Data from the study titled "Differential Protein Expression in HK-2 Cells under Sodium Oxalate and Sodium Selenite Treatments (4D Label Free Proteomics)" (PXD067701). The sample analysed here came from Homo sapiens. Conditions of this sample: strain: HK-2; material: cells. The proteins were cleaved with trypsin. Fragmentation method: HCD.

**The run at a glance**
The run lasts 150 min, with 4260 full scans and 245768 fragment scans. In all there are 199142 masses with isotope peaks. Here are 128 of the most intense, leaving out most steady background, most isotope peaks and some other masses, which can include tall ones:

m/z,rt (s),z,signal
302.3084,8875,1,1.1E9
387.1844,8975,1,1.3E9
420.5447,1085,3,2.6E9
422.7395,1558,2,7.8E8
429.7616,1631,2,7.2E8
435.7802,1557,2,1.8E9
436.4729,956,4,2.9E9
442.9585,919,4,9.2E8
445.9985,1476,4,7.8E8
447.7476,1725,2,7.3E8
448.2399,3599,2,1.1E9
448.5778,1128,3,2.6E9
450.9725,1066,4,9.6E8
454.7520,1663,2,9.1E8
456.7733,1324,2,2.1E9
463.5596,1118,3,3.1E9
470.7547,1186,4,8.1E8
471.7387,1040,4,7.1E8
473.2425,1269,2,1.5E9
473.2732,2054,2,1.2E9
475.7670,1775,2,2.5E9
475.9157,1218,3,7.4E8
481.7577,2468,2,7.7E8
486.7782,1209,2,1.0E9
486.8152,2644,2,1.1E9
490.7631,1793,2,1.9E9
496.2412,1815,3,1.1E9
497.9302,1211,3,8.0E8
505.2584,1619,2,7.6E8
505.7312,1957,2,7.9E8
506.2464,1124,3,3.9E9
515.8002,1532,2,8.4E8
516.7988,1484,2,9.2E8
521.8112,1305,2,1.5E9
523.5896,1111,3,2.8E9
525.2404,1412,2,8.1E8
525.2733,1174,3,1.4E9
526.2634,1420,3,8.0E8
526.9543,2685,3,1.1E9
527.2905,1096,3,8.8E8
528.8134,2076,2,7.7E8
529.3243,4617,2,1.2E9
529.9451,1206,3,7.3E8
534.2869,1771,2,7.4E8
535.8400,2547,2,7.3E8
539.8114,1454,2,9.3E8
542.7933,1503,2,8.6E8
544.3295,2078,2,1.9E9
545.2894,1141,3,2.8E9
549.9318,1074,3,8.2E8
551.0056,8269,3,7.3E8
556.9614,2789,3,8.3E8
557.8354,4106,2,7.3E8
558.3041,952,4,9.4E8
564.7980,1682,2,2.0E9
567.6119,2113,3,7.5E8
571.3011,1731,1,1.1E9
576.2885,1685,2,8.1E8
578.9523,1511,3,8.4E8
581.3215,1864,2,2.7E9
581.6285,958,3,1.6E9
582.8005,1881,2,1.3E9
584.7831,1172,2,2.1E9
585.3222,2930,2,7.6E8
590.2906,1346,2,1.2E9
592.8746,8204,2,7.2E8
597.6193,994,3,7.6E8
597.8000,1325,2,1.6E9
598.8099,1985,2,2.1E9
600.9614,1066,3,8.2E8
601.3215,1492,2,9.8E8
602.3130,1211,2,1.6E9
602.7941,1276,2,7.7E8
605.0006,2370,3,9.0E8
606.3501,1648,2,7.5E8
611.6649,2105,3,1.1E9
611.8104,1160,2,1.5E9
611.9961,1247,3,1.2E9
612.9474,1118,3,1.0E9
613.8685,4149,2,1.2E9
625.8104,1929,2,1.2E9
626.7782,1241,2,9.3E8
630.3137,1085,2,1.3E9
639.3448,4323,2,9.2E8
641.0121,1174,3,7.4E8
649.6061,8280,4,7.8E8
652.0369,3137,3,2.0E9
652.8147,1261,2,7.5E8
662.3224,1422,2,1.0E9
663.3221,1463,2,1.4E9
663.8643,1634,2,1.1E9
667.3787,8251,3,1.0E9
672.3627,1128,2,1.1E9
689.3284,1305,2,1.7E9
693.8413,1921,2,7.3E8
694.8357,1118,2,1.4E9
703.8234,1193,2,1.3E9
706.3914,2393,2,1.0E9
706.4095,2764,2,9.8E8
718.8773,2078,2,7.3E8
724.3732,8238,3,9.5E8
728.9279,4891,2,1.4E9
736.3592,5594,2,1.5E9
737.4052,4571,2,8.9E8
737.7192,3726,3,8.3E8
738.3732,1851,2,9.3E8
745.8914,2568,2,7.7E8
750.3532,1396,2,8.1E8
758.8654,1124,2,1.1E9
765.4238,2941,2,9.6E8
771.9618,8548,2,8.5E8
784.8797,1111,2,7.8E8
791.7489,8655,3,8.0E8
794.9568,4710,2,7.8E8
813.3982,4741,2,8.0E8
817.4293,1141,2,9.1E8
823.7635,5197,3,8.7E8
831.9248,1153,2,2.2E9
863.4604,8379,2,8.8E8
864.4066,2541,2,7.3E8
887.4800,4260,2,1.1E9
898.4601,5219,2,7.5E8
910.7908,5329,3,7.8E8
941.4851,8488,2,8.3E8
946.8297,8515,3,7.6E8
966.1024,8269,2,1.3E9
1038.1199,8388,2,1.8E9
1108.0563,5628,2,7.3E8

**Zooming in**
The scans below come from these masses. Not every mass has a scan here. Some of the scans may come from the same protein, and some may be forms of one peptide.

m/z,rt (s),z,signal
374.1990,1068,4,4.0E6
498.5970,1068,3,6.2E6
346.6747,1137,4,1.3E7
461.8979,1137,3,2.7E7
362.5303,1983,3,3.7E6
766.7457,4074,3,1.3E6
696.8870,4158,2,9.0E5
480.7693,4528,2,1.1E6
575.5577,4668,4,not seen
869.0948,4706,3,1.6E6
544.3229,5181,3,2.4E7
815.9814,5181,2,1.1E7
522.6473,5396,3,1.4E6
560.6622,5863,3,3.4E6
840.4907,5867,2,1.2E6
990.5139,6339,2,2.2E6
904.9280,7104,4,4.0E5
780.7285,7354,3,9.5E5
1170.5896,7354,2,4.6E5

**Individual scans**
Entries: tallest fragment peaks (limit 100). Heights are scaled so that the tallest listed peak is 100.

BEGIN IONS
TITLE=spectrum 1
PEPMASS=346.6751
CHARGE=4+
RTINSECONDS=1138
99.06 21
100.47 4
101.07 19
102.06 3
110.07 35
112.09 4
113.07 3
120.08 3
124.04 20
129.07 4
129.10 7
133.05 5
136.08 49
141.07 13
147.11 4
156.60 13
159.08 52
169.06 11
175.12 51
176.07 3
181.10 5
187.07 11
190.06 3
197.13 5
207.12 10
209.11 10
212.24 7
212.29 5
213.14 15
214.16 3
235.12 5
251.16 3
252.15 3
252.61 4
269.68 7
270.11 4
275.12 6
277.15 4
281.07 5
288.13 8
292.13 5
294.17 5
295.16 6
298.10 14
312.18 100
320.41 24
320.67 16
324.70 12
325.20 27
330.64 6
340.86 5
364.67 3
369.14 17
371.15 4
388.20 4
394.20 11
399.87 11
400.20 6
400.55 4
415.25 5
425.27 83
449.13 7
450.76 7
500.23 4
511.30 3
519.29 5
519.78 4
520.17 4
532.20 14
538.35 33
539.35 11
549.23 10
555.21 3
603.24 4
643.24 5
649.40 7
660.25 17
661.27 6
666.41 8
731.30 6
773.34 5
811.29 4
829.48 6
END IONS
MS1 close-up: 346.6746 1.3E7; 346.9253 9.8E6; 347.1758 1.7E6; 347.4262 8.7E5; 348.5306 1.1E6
Peptide matches: {"DAC[Carbamidomethyl]HAYQIIHR": "near certain"}
Protein: Legumain (LGMN, Q99538)
Peaks accounted for: imm(Q) (101.07), imm(H) (110.07), imm(R-NH3) (112.09), imm(C(cam)) (133.05), imm(Y) (136.08), y2++ (156.60), a2+ (159.08), b2-H2O+ (169.06), y1+ (175.12), b2+ (187.07), HA internal (209.11), y3++ (213.14), y4++ (269.68), YQ internal (292.13), y2-H2O+ (294.17), y2-NH3+ (295.16), C[Carbamidomethyl]H internal (298.10), y2+ (312.18), y5-NH3++ (325.20), AC[Carbamidomethyl]H internal (369.14), y9+++ (399.87), y6++ (415.25), y3+ (425.27), y7++ (450.76), y8++ (519.29), C[Carbamidomethyl]HAY internal (532.20), y4+ (538.35), b5+ (555.21), y5+ (666.41), y6+ (829.48)

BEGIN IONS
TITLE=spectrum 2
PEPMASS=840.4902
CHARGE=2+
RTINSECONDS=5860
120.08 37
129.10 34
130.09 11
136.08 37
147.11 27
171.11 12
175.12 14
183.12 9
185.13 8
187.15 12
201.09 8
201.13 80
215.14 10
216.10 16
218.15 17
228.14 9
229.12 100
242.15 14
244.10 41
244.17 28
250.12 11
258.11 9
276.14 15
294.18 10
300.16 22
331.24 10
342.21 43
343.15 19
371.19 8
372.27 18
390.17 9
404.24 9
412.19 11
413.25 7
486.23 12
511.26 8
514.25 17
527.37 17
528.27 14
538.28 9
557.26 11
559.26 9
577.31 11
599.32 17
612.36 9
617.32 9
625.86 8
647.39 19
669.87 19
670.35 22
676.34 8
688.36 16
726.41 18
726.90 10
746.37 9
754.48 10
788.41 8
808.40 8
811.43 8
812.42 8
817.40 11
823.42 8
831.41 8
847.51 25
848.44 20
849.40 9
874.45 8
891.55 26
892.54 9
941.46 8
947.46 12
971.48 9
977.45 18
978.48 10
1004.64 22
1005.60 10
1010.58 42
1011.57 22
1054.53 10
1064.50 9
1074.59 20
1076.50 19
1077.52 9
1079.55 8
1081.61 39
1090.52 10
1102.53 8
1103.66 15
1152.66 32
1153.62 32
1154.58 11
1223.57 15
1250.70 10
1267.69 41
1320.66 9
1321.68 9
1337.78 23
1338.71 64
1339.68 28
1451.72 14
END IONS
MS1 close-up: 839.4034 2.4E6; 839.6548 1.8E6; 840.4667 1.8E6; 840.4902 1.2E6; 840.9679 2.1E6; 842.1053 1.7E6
Peptide matches: {"NEVSFVIHNLPVLAK": "near certain"}
Protein: Selenide, water dikinase 1 (SEPHS1, P49903)
Peaks accounted for: imm(F) (120.08), y1-H2O+ (129.10), y1-NH3+ (130.09), y1+ (147.11), y2-NH3+ (201.13), a2+ (216.10), y2+ (218.15), b2+ (244.10), y3+ (331.24), b4-H2O+ (412.19), y5+ (527.37), b5-H2O+ (559.26), b10++ (577.31), b11-NH3++ (617.32), b6+ (676.34), y7+ (754.48), y8+ (891.55), y9+ (1004.64), b10+ (1153.62), y12+ (1337.78)

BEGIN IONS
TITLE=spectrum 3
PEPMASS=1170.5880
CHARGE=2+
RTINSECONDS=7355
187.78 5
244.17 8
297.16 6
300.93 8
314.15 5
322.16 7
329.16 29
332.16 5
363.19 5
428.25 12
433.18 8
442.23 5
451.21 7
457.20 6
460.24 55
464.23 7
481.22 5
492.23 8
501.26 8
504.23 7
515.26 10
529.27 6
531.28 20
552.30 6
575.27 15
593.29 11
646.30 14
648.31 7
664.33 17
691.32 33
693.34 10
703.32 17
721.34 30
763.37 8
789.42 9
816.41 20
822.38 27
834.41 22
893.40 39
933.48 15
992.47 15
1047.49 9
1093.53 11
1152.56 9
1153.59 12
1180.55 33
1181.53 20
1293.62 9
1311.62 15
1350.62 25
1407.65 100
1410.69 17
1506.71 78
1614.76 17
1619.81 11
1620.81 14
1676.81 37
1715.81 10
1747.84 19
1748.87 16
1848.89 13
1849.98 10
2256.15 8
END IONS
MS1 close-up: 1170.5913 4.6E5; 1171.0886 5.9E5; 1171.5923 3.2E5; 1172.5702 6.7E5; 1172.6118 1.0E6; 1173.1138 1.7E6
Peptide matches: {"AAWYTAGIVGGLSTVAMC[Carbamidomethyl]APSEK": "near certain"}
Protein: Growth hormone-inducible transmembrane protein (GHITM, Q9H3K2)
Peaks accounted for: b3+ (329.16), y3+ (363.19), y4-H2O+ (442.23), y4+ (460.24), a4+ (464.23), b4+ (492.23), y5+ (531.28), b6-H2O+ (646.30), y6+ (691.32), a7+ (693.34), b7-H2O+ (703.32), b7+ (721.34), b8-H2O+ (816.41), b8+ (834.41), y8+ (893.40), b9+ (933.48), y9+ (992.47), y11+ (1180.55), y12+ (1293.62), y13+ (1350.62), y14+ (1407.65), y15+ (1506.71), y16+ (1619.81), y16+ isotope (1620.81), y17+ (1676.81), y18+ (1747.84), y19+ (1848.89)

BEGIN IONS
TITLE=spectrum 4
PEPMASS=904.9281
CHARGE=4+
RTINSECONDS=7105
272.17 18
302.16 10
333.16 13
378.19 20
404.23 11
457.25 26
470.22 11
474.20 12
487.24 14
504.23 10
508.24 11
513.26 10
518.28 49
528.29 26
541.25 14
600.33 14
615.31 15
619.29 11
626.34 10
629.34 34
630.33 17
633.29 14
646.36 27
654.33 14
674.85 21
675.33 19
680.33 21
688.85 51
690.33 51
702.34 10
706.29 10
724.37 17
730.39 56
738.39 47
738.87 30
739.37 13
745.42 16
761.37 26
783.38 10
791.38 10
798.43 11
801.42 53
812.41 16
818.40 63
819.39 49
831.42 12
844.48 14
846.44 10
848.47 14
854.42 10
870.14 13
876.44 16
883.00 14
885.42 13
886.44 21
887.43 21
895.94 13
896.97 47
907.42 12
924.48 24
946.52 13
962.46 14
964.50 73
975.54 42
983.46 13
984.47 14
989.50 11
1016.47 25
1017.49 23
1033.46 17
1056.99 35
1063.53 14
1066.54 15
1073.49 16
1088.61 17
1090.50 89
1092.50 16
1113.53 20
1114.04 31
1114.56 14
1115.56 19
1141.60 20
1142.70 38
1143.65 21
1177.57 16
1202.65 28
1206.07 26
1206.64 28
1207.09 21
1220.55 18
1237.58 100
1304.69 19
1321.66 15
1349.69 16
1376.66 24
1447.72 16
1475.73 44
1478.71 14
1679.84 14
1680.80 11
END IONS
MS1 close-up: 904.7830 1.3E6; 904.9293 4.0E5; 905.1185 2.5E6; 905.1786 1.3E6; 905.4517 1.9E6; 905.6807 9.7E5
Peptide matches: {"MVFYIEAC[Carbamidomethyl]ESGSMMNHLPDNINVYATTAANPR": "very likely"}
Protein: Legumain (LGMN, Q99538)
Peaks accounted for: y2+ (272.17), b3+ (378.19), y4+ (457.25), IEAC[Carbamidomethyl] internal (474.20), y5+ (528.29), b4+ (541.25), a5+ (626.34), y6+ (629.34), b5+ (654.33), y7+ (730.39), b6+ (783.38), y8+ (801.42), b7+ (854.42), y9+ (964.50), y10+ (1063.53), y20-NH3++ (1113.53), y20-NH3++ isotope (1114.04), y11+ (1177.57), b21++ (1220.55), y23++ (1237.58)

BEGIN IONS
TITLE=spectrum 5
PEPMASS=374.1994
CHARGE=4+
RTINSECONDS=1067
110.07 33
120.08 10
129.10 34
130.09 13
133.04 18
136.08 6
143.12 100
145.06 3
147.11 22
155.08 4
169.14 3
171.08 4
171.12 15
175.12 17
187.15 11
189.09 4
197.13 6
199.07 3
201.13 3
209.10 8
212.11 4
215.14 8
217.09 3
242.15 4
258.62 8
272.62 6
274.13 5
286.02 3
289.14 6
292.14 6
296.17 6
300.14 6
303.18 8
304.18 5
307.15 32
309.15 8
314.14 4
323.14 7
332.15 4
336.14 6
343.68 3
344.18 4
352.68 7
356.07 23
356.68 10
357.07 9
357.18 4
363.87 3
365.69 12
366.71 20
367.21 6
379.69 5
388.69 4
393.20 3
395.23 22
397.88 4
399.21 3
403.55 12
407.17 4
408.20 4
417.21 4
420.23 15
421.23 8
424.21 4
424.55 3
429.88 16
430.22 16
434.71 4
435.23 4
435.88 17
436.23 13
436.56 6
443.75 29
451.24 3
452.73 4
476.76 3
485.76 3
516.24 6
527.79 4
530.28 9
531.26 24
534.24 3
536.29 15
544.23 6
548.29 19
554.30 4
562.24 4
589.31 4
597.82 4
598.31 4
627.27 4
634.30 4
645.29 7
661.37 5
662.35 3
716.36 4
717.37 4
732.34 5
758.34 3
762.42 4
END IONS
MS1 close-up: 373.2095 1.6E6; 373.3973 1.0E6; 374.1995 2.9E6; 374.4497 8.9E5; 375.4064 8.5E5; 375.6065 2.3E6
Peptide matches: {"GLESHAHTIQIC[Carbamidomethyl]K": "near certain"}
Protein: ATP-binding cassette sub-family F member 1 (ABCF1, Q8NE71)
Peaks accounted for: imm(H) (110.07), y1-H2O+ (129.10), y1-NH3+ (130.09), imm(C(cam)) (133.04), a2+ (143.12), y1+ (147.11), b2+ (171.12), b6-H2O++ (289.14), y2+ (307.15), b8-H2O++ (408.20), b8++ (417.21), y3+ (420.23), y8-H2O++ (476.76), y8++ (485.76), y4-H2O+ (530.28), y4-NH3+ (531.26), y4+ (548.29), y9++ (554.30), y10-NH3++ (589.31), y10++ (597.82), y5+ (661.37), b7+ (732.34), y6+ (762.42)

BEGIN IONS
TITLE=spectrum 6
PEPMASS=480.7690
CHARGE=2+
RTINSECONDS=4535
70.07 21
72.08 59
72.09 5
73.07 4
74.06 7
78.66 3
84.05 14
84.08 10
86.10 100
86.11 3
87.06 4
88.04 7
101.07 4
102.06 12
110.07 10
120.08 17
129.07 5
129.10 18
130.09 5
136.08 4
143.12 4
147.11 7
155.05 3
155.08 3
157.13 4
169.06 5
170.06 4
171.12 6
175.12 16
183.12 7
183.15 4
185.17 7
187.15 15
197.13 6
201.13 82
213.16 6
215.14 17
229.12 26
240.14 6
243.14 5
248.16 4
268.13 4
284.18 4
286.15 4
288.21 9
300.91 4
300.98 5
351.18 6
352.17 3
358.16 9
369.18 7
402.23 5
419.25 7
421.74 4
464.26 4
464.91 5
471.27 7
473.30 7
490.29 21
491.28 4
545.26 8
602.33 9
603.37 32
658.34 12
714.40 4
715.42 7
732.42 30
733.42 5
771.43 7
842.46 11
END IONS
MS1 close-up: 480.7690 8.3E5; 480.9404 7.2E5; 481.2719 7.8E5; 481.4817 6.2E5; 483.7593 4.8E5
Peptide matches: {"DLELAMLR": "near certain"}
Protein: Protein ITPRID2 (ITPRID2, P28290)
Peaks accounted for: imm(E-H2O) (84.05), imm(L/I) (86.10), a1+ (88.04), imm(E) (102.06), y1+ (175.12), a2+ (201.13), LE-CO internal (215.14), b2+ (229.12), LE internal (243.14), y2+ (288.21), b3+ (358.16), y3+ (419.25), y4+ (490.29), y5+ (603.37), y6-H2O+ (714.40), y6+ (732.42)

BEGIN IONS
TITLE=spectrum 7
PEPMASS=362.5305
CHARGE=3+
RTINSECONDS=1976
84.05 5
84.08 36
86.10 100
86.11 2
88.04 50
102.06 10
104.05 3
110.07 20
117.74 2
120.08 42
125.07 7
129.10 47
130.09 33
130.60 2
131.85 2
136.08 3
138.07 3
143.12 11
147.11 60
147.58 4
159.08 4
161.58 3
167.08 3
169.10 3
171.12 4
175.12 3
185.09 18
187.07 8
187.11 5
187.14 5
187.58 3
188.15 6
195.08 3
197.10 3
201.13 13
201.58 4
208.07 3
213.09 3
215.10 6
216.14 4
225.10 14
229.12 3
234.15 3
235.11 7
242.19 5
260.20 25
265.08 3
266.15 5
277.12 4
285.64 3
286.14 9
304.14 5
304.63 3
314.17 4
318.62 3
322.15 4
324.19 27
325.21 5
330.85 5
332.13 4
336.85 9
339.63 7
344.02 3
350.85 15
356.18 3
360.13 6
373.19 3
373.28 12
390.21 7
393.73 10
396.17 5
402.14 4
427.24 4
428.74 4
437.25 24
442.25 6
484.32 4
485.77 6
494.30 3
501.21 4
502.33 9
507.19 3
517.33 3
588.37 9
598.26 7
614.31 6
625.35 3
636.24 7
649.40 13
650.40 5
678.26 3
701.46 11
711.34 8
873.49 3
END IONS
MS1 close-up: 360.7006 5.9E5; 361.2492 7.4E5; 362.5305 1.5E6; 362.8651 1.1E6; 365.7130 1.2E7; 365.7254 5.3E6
Peptide matches: {"DPSHFELLK": "near certain"}
Protein: Ribosomal protein S6 kinase alpha-1 (RPS6KA1, Q15418)
Peaks accounted for: imm(E-H2O) (84.05), imm(K-NH3) (84.08), imm(L/I) (86.10), a1+ (88.04), imm(E) (102.06), imm(H) (110.07), imm(F) (120.08), y1-H2O+ (129.10), y1-NH3+ (130.09), y2++ (130.60), y1+ (147.11), a2+ (185.09), y3++ (187.14), SH-CO internal (197.10), b2+ (213.09), SH internal (225.10), y2-H2O+ (242.19), y2+ (260.20), y8+++ (324.19), y5++ (325.21), y3+ (373.28), y6++ (393.73), y7-NH3++ (428.74), y7++ (437.25), y4-H2O+ (484.32), y8++ (485.77), y4+ (502.33), PSHFE internal (598.26), y5+ (649.40), y7+ (873.49)

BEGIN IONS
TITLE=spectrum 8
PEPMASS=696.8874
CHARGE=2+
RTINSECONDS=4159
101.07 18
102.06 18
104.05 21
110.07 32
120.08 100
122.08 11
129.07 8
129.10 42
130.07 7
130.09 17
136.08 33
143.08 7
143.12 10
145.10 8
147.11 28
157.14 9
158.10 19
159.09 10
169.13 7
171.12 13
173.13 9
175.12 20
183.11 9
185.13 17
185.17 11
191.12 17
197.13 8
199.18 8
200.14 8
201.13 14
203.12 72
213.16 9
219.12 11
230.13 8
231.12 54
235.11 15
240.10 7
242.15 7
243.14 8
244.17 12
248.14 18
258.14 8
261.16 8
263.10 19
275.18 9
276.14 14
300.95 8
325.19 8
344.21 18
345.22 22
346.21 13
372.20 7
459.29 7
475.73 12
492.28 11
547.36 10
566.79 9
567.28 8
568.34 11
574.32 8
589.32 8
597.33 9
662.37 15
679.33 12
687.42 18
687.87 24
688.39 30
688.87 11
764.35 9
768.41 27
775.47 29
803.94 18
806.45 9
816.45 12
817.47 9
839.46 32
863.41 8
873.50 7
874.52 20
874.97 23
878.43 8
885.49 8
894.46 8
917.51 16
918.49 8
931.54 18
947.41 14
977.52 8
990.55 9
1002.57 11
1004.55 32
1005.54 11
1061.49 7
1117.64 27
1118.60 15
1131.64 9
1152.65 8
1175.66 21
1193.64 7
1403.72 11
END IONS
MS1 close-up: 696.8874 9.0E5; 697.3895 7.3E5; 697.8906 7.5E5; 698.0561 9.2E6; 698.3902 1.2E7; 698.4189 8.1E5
Peptide matches: {"QFLSTEAQSLLR": "likely"}
Protein: Ribosomal protein S6 kinase alpha-1 (RPS6KA1, Q15418), if the peptide is right
Peaks accounted for: a1+ (101.07), imm(E) (102.06), imm(F) (120.08), y1+ (175.12), a2+ (248.14), b2+ (276.14), y6++ (344.21), b3-NH3+ (372.20), y6+ (687.42), prec-H2O++ (687.87), y7+ (816.45), y8+ (917.51), y9+ (1004.55), y10+ (1117.64)

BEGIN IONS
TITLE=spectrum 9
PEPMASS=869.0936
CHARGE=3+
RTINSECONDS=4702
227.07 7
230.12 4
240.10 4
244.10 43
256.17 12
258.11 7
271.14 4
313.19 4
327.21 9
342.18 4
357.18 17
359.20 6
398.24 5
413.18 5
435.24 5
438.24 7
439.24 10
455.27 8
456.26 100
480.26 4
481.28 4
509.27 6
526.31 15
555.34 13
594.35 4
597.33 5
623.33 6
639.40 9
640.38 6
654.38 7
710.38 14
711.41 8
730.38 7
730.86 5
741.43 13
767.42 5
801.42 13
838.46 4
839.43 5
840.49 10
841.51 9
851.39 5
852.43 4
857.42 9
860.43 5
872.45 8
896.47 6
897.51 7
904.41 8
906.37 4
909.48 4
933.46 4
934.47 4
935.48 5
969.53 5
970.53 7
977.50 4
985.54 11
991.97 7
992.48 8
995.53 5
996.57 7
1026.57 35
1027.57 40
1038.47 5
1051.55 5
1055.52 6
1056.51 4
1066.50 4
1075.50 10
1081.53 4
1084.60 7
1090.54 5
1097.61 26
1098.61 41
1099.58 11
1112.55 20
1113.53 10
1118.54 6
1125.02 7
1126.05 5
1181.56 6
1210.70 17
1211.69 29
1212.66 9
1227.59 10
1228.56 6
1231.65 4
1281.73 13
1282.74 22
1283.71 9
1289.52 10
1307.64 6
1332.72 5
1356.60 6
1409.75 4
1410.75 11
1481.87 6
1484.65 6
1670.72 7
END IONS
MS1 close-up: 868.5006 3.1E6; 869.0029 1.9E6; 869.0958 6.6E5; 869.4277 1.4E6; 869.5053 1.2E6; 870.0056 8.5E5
Peptide matches: {"DQLVTQLHWQEN[Deamidated]GPTFSSTPYR": "near certain"}
Protein: Guanine nucleotide-exchange factor SEC12 (PREB, Q9HCU5)
Peaks accounted for: b2-NH3+ (227.07), b2+ (244.10), b3+ (357.18), y3+ (435.24), b4-H2O+ (438.24), y5+ (623.33), y7+ (857.42), y15++ (904.41), b8+ (935.48), b17++ (991.97), y9+ (1055.52), y18-H2O++ (1066.50), y18++ (1075.50), y10+ (1112.55), y19++ (1125.02), y20++ (1181.56), y11+ (1227.59), b10-H2O+ (1231.65), y12+ (1356.60), y13+ (1484.65), y14+ (1670.72)

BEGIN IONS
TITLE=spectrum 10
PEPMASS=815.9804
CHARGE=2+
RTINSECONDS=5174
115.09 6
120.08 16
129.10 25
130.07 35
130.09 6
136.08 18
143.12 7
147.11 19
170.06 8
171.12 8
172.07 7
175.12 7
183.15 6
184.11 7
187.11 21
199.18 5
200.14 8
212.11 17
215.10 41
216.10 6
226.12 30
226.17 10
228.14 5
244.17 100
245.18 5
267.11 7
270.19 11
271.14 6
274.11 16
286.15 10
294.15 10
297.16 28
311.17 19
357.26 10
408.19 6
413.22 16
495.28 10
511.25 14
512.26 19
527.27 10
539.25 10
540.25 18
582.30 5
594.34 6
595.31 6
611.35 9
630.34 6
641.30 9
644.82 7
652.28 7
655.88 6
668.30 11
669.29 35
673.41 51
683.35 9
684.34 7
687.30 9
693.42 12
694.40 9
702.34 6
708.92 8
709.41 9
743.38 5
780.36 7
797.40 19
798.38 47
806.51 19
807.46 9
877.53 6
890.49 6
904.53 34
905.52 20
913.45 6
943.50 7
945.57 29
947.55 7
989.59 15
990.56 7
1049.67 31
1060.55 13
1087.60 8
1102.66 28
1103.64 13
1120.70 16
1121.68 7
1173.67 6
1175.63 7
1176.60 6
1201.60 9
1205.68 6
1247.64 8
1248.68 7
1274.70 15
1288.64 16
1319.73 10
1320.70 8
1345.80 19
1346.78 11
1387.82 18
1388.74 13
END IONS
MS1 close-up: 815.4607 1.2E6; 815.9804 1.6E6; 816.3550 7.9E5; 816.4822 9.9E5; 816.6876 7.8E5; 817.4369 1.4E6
Peptide matches: {"DVAPQAPVHFLVIPK": "near certain"}
Protein: Adenosine 5'-monophosphoramidase HINT2 (HINT2, Q9BX68)
Peaks accounted for: imm(F) (120.08), y1-H2O+ (129.10), y1-NH3+ (130.09), y1+ (147.11), a2+ (187.11), b2+ (215.10), y2+ (244.17), b3+ (286.15), APQ internal (297.16), y3+ (357.26), b5+ (511.25), b6+ (582.30), PVHFL internal (594.34), y12++ (673.41), PVHFLV internal (693.42), b13++ (694.40), y13++ (708.92), prec-NH3++ (807.46), y9+ (1049.67), y10+ (1120.70), b11+ (1175.63), b12+ (1274.70), y12+ (1345.80)

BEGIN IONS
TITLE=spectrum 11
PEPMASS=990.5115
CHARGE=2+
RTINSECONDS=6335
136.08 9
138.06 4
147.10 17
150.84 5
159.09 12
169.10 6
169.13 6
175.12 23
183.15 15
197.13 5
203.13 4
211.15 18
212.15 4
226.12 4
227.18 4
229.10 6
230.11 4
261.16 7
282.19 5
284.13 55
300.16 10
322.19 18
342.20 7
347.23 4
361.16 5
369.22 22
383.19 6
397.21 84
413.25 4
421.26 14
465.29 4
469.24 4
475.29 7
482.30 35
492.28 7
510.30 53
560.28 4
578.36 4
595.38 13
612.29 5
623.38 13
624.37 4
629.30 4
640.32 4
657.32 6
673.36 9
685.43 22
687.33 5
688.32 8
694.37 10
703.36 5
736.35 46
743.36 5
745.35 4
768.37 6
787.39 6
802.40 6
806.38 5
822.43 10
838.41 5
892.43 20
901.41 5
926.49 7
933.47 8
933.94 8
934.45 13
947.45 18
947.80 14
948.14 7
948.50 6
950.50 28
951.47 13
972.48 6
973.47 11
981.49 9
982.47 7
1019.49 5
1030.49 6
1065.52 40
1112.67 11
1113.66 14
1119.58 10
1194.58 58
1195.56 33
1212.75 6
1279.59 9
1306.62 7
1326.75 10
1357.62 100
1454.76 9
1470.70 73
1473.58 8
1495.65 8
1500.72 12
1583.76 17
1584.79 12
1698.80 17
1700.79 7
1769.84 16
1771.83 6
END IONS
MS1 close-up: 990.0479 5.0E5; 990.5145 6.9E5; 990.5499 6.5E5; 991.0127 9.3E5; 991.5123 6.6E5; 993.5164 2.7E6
Peptide matches: {"LPADILYEDQQC[Carbamidomethyl]LVFR": "near certain"}
Protein: Adenosine 5'-monophosphoramidase HINT2 (HINT2, Q9BX68)
Peaks accounted for: imm(Y) (136.08), PA internal (169.10), y1+ (175.12), a2+ (183.15), b2+ (211.15), IL internal (227.18), b3+ (282.19), PAD internal (284.13), y2+ (322.19), b4+ (397.21), y3+ (421.26), a5+ (482.30), b5-H2O+ (492.28), b5+ (510.30), a6+ (595.38), b6+ (623.38), PADILY internal (673.36), y5+ (694.37), y6+ (822.43), y7-NH3+ (933.47), y15++ (933.94), y7+ (950.50), prec-H2O++ (981.49), y8+ (1065.52), y9+ (1194.58), y10+ (1357.62), y11+ (1470.70), y12+ (1583.76), y13+ (1698.80), y14+ (1769.84)

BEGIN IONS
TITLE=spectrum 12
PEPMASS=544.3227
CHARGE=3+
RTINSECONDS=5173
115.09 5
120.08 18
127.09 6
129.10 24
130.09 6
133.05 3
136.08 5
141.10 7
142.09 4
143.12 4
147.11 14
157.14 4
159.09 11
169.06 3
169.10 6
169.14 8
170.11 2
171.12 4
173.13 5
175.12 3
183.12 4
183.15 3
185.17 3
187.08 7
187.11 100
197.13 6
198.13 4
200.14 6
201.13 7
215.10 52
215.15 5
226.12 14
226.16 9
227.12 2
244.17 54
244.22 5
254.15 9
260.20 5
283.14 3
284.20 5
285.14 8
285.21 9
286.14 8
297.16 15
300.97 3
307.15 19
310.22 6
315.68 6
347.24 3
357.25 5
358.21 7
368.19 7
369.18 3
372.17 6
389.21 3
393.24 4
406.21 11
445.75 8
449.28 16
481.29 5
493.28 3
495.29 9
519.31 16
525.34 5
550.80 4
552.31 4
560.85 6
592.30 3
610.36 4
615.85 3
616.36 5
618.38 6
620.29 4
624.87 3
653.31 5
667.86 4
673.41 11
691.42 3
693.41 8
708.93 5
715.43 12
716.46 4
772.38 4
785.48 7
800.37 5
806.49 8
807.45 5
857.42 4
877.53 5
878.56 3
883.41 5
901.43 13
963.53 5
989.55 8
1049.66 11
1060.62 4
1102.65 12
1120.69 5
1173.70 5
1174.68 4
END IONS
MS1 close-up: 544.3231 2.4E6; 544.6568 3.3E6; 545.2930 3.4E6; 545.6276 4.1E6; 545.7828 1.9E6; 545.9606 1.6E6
Same neutral mass as scan 10, in a different charge state and at about the same time. The peaks in common include scan 10's b3+, y1+, y2+, y3+, y9+, y10+, y12++ and y13++.
Peptide matches: {"DVAPQAPVHFLVIPK": "near certain"}
Protein: Adenosine 5'-monophosphoramidase HINT2 (HINT2, Q9BX68)
Peaks accounted for: imm(F) (120.08), y1-H2O+ (129.10), y1-NH3+ (130.09), y1+ (147.11), a2+ (187.11), b2+ (215.10), y2+ (244.17), y5++ (285.21), b3+ (286.14), APQ internal (297.16), VIP internal (310.22), y3+ (357.25), y12+++ (449.28), PQAPV internal (493.28), y9++ (525.34), y10++ (560.85), y11-NH3++ (616.36), y11++ (624.87), y12++ (673.41), PVHFLV internal (693.41), y13++ (708.93), y6+ (716.46), y9+ (1049.66), y10+ (1120.69)

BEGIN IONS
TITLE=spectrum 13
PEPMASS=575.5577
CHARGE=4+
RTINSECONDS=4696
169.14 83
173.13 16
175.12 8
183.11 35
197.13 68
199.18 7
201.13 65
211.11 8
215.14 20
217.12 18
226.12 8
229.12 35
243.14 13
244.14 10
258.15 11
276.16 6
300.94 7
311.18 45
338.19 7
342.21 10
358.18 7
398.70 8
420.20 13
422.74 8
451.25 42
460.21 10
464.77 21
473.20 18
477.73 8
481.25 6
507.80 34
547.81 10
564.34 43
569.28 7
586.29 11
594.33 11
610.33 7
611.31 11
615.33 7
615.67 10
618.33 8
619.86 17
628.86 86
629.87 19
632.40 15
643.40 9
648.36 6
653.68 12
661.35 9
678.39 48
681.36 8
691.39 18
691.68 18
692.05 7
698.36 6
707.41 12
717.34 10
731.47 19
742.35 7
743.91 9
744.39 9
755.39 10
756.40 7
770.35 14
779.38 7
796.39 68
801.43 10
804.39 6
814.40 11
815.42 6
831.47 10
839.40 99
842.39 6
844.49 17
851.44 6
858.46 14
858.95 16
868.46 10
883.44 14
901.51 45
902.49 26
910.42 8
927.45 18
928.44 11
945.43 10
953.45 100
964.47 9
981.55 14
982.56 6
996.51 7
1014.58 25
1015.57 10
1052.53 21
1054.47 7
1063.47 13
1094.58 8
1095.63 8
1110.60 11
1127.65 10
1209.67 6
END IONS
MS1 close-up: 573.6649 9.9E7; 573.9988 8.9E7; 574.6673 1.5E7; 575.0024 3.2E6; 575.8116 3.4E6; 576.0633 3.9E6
Peptide matches: {"LSNHVFNALKQHAYSEERR": "near certain"}
Protein: Serine/threonine-protein kinase RIO3 (RIOK3, O14730)
Peaks accounted for: a2+ (173.13), y1+ (175.12), b2-H2O+ (183.11), b2+ (201.13), y5+++ (226.12), b5++ (276.16), y6++ (420.20), b11-NH3++ (618.33), b6+ (698.36), y12++ (744.39), y13++ (801.43), y6+ (839.40), b8+ (883.44), y7+ (910.42), b9+ (996.51)

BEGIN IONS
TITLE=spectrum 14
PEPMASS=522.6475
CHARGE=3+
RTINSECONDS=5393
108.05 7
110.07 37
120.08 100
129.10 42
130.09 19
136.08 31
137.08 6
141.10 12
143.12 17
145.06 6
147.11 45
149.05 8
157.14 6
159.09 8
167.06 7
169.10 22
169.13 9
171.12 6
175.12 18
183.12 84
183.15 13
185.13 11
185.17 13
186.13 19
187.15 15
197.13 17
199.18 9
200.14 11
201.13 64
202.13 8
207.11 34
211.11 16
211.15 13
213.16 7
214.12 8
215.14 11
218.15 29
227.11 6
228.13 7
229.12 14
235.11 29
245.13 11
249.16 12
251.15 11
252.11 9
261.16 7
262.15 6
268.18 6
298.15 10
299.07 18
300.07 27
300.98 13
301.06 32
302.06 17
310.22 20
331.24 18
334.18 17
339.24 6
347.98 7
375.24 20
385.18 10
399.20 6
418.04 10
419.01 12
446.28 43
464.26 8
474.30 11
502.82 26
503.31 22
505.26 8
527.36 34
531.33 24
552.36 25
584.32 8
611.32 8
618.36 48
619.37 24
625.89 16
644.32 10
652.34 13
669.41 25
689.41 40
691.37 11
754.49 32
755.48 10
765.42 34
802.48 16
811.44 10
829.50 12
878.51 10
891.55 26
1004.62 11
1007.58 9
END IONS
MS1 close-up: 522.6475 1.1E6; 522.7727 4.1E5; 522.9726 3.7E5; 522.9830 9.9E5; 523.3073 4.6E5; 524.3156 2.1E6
Compared with scan 2, the neutral mass is about 114.05 Da lighter. Recurring here: scan 2's y1+, y2+, y3+, y5+, y7+, y8+ and y9+.
Peptide matches: {"EVSFVIHNLPVLAK": "near certain"}
Protein: Selenide, water dikinase 1 (SEPHS1, P49903)
Peaks accounted for: imm(H) (110.07), imm(F) (120.08), y1-H2O+ (129.10), y1-NH3+ (130.09), y1+ (147.11), y2-H2O+ (200.14), a2+ (201.13), a2+ isotope (202.13), b2-H2O+ (211.11), y2+ (218.15), b2+ (229.12), b3-H2O+ (298.15), LPV internal (310.22), y3+ (331.24), VSF internal (334.18), y8++ (446.28), VIHN internal (464.26), y9++ (502.82), y5+ (527.36), y10++ (552.36), y11++ (625.89), y12++ (669.41), y7+ (754.49), y8+ (891.55), y9+ (1004.62)

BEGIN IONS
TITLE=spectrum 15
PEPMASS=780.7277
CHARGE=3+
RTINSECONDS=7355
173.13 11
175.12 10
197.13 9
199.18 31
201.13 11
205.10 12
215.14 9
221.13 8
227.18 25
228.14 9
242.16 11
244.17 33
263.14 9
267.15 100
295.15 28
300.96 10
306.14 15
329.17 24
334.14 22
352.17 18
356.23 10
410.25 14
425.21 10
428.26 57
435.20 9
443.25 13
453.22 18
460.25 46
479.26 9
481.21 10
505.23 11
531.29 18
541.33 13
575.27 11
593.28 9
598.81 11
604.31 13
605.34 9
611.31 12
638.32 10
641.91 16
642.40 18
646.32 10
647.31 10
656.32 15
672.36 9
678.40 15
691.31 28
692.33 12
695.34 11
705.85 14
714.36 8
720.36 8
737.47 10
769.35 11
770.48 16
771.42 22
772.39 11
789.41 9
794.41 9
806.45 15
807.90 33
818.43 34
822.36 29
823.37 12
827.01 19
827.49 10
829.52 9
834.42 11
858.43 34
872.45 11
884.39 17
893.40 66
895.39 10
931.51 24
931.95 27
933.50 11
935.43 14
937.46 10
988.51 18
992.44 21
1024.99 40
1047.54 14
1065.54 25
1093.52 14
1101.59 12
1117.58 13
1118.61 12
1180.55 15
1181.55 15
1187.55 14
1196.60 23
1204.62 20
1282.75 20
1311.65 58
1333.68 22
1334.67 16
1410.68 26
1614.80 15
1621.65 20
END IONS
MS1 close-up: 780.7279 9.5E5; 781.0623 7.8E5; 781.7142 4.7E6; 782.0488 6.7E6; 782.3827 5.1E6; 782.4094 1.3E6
The same neutral mass as scan 3, in a different charge state and at about the same time. The peaks in common include scan 3's b3+, b8+, b9+, y4+, y5+, y6+, y8+ and y11+.
Peptide matches: {"AAWYTAGIVGGLSTVAMC[Carbamidomethyl]APSEK": "near certain"}
Protein: Growth hormone-inducible transmembrane protein (GHITM, Q9H3K2)
Peaks accounted for: b3+ (329.17), y4+ (460.25), y5+ (531.29), b5-H2O+ (575.27), b5+ (593.28), y12-H2O++ (638.32), b6-H2O+ (646.32), y12++ (647.31), y6+ (691.31), y14-H2O++ (695.34), y7+ (822.36), b8+ (834.42), y8+ (893.40), b9+ (933.50), y9+ (992.44), b11+ (1047.54), y10+ (1093.52), y11+ (1180.55), y11+ isotope (1181.55)

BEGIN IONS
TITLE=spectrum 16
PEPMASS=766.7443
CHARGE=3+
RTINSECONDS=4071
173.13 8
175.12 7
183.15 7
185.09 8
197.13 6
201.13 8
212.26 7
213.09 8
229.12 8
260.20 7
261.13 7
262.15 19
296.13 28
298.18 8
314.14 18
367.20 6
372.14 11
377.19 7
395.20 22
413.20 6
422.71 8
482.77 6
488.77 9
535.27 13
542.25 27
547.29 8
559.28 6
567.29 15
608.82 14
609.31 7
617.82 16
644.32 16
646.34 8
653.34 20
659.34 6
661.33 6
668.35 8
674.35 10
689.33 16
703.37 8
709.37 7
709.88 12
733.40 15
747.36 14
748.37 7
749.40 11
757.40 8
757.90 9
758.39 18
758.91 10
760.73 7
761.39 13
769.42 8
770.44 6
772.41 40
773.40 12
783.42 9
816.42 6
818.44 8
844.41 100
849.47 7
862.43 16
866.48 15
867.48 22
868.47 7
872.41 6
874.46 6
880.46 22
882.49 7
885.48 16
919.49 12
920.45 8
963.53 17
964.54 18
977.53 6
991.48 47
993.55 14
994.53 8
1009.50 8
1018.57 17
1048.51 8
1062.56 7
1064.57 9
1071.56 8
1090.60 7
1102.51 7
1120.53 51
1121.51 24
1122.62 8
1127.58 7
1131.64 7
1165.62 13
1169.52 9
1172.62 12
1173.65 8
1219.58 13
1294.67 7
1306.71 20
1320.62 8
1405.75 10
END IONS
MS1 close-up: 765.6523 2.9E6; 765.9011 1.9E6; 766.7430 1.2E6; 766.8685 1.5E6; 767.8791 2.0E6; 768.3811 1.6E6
Peptide matches: {"GRGPELLGSHETALFSVAVDSR": "near certain"}
Protein: Guanine nucleotide-exchange factor SEC12 (PREB, Q9HCU5)
Peaks accounted for: y1+ (175.12), y2+ (262.15), y7++ (367.20), y3+ (377.19), y9-NH3++ (488.77), y5+ (547.29), b11++ (567.29), b12-H2O++ (608.82), b12-NH3++ (609.31), b12++ (617.82), b13-H2O++ (644.32), b13++ (653.34), b14++ (709.88), y7+ (733.40), prec-H2O+++ (760.73), b15++ (783.42), b9-H2O+ (849.47), y8-H2O+ (862.43), b9+ (867.48), y8+ (880.46), y9+ (993.55), b21++ (1062.56), y10+ (1064.57), y11+ (1165.62), y12+ (1294.67)
Likely co-fragmented peptide: DPTVEFPPDLC[Carbamidomethyl]SR (2+), giving b2+ (213.09), b3+ (314.14), y4+ (535.27), b5+ (542.25), b6+ (689.33), y6+ (747.36), y7+ (844.41), y8+ (991.48), y9+ (1120.53)

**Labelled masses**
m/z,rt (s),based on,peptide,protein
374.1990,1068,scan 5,GLESHAHTIQIC[Carbamidomethyl]K,ABCF1
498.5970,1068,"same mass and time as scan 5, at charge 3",GLESHAHTIQIC[Carbamidomethyl]K,ABCF1
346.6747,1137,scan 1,DAC[Carbamidomethyl]HAYQIIHR,LGMN
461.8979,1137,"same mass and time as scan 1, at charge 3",DAC[Carbamidomethyl]HAYQIIHR,LGMN
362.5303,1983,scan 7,DPSHFELLK,RPS6KA1
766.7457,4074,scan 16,GRGPELLGSHETALFSVAVDSR,PREB
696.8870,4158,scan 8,QFLSTEAQSLLR (uncertain),"RPS6KA1, if the peptide is right"
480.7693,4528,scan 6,DLELAMLR,ITPRID2
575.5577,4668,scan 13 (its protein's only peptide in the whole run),LSNHVFNALKQHAYSEERR,RIOK3 (rests on one peptide)
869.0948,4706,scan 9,DQLVTQLHWQEN[Deamidated]GPTFSSTPYR,PREB
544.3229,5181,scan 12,DVAPQAPVHFLVIPK,HINT2
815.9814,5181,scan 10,DVAPQAPVHFLVIPK,HINT2
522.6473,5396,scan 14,EVSFVIHNLPVLAK,SEPHS1
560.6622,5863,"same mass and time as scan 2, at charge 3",NEVSFVIHNLPVLAK,SEPHS1
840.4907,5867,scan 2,NEVSFVIHNLPVLAK,SEPHS1
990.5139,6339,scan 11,LPADILYEDQQC[Carbamidomethyl]LVFR,HINT2
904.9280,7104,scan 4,MVFYIEAC[Carbamidomethyl]ESGSMMNHLPDNINVYATTAANPR,LGMN
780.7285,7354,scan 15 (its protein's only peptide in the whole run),AAWYTAGIVGGLSTVAMC[Carbamidomethyl]APSEK,GHITM (rests on one peptide)
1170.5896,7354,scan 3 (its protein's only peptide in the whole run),AAWYTAGIVGGLSTVAMC[Carbamidomethyl]APSEK,GHITM (rests on one peptide)

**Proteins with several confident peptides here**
- Scans 1 and 4: 2 peptides of Legumain (LGMN, Q99538). These scans cover residues 48-58 and 182-213 of its 433 residues.
- Scans 2 and 14: 2 peptides of Selenide, water dikinase 1 (SEPHS1, P49903). These scans cover residues 284-298 of its 392 residues.
- Scans 9 and 16: 2 peptides of Guanine nucleotide-exchange factor SEC12 (PREB, Q9HCU5). These scans cover residues 225-246 and 356-377 of its 417 residues.
- Scans 10, 11 and 12: 2 peptides of Adenosine 5'-monophosphoramidase HINT2 (HINT2, Q9BX68). These scans cover residues 64-94 of its 163 residues.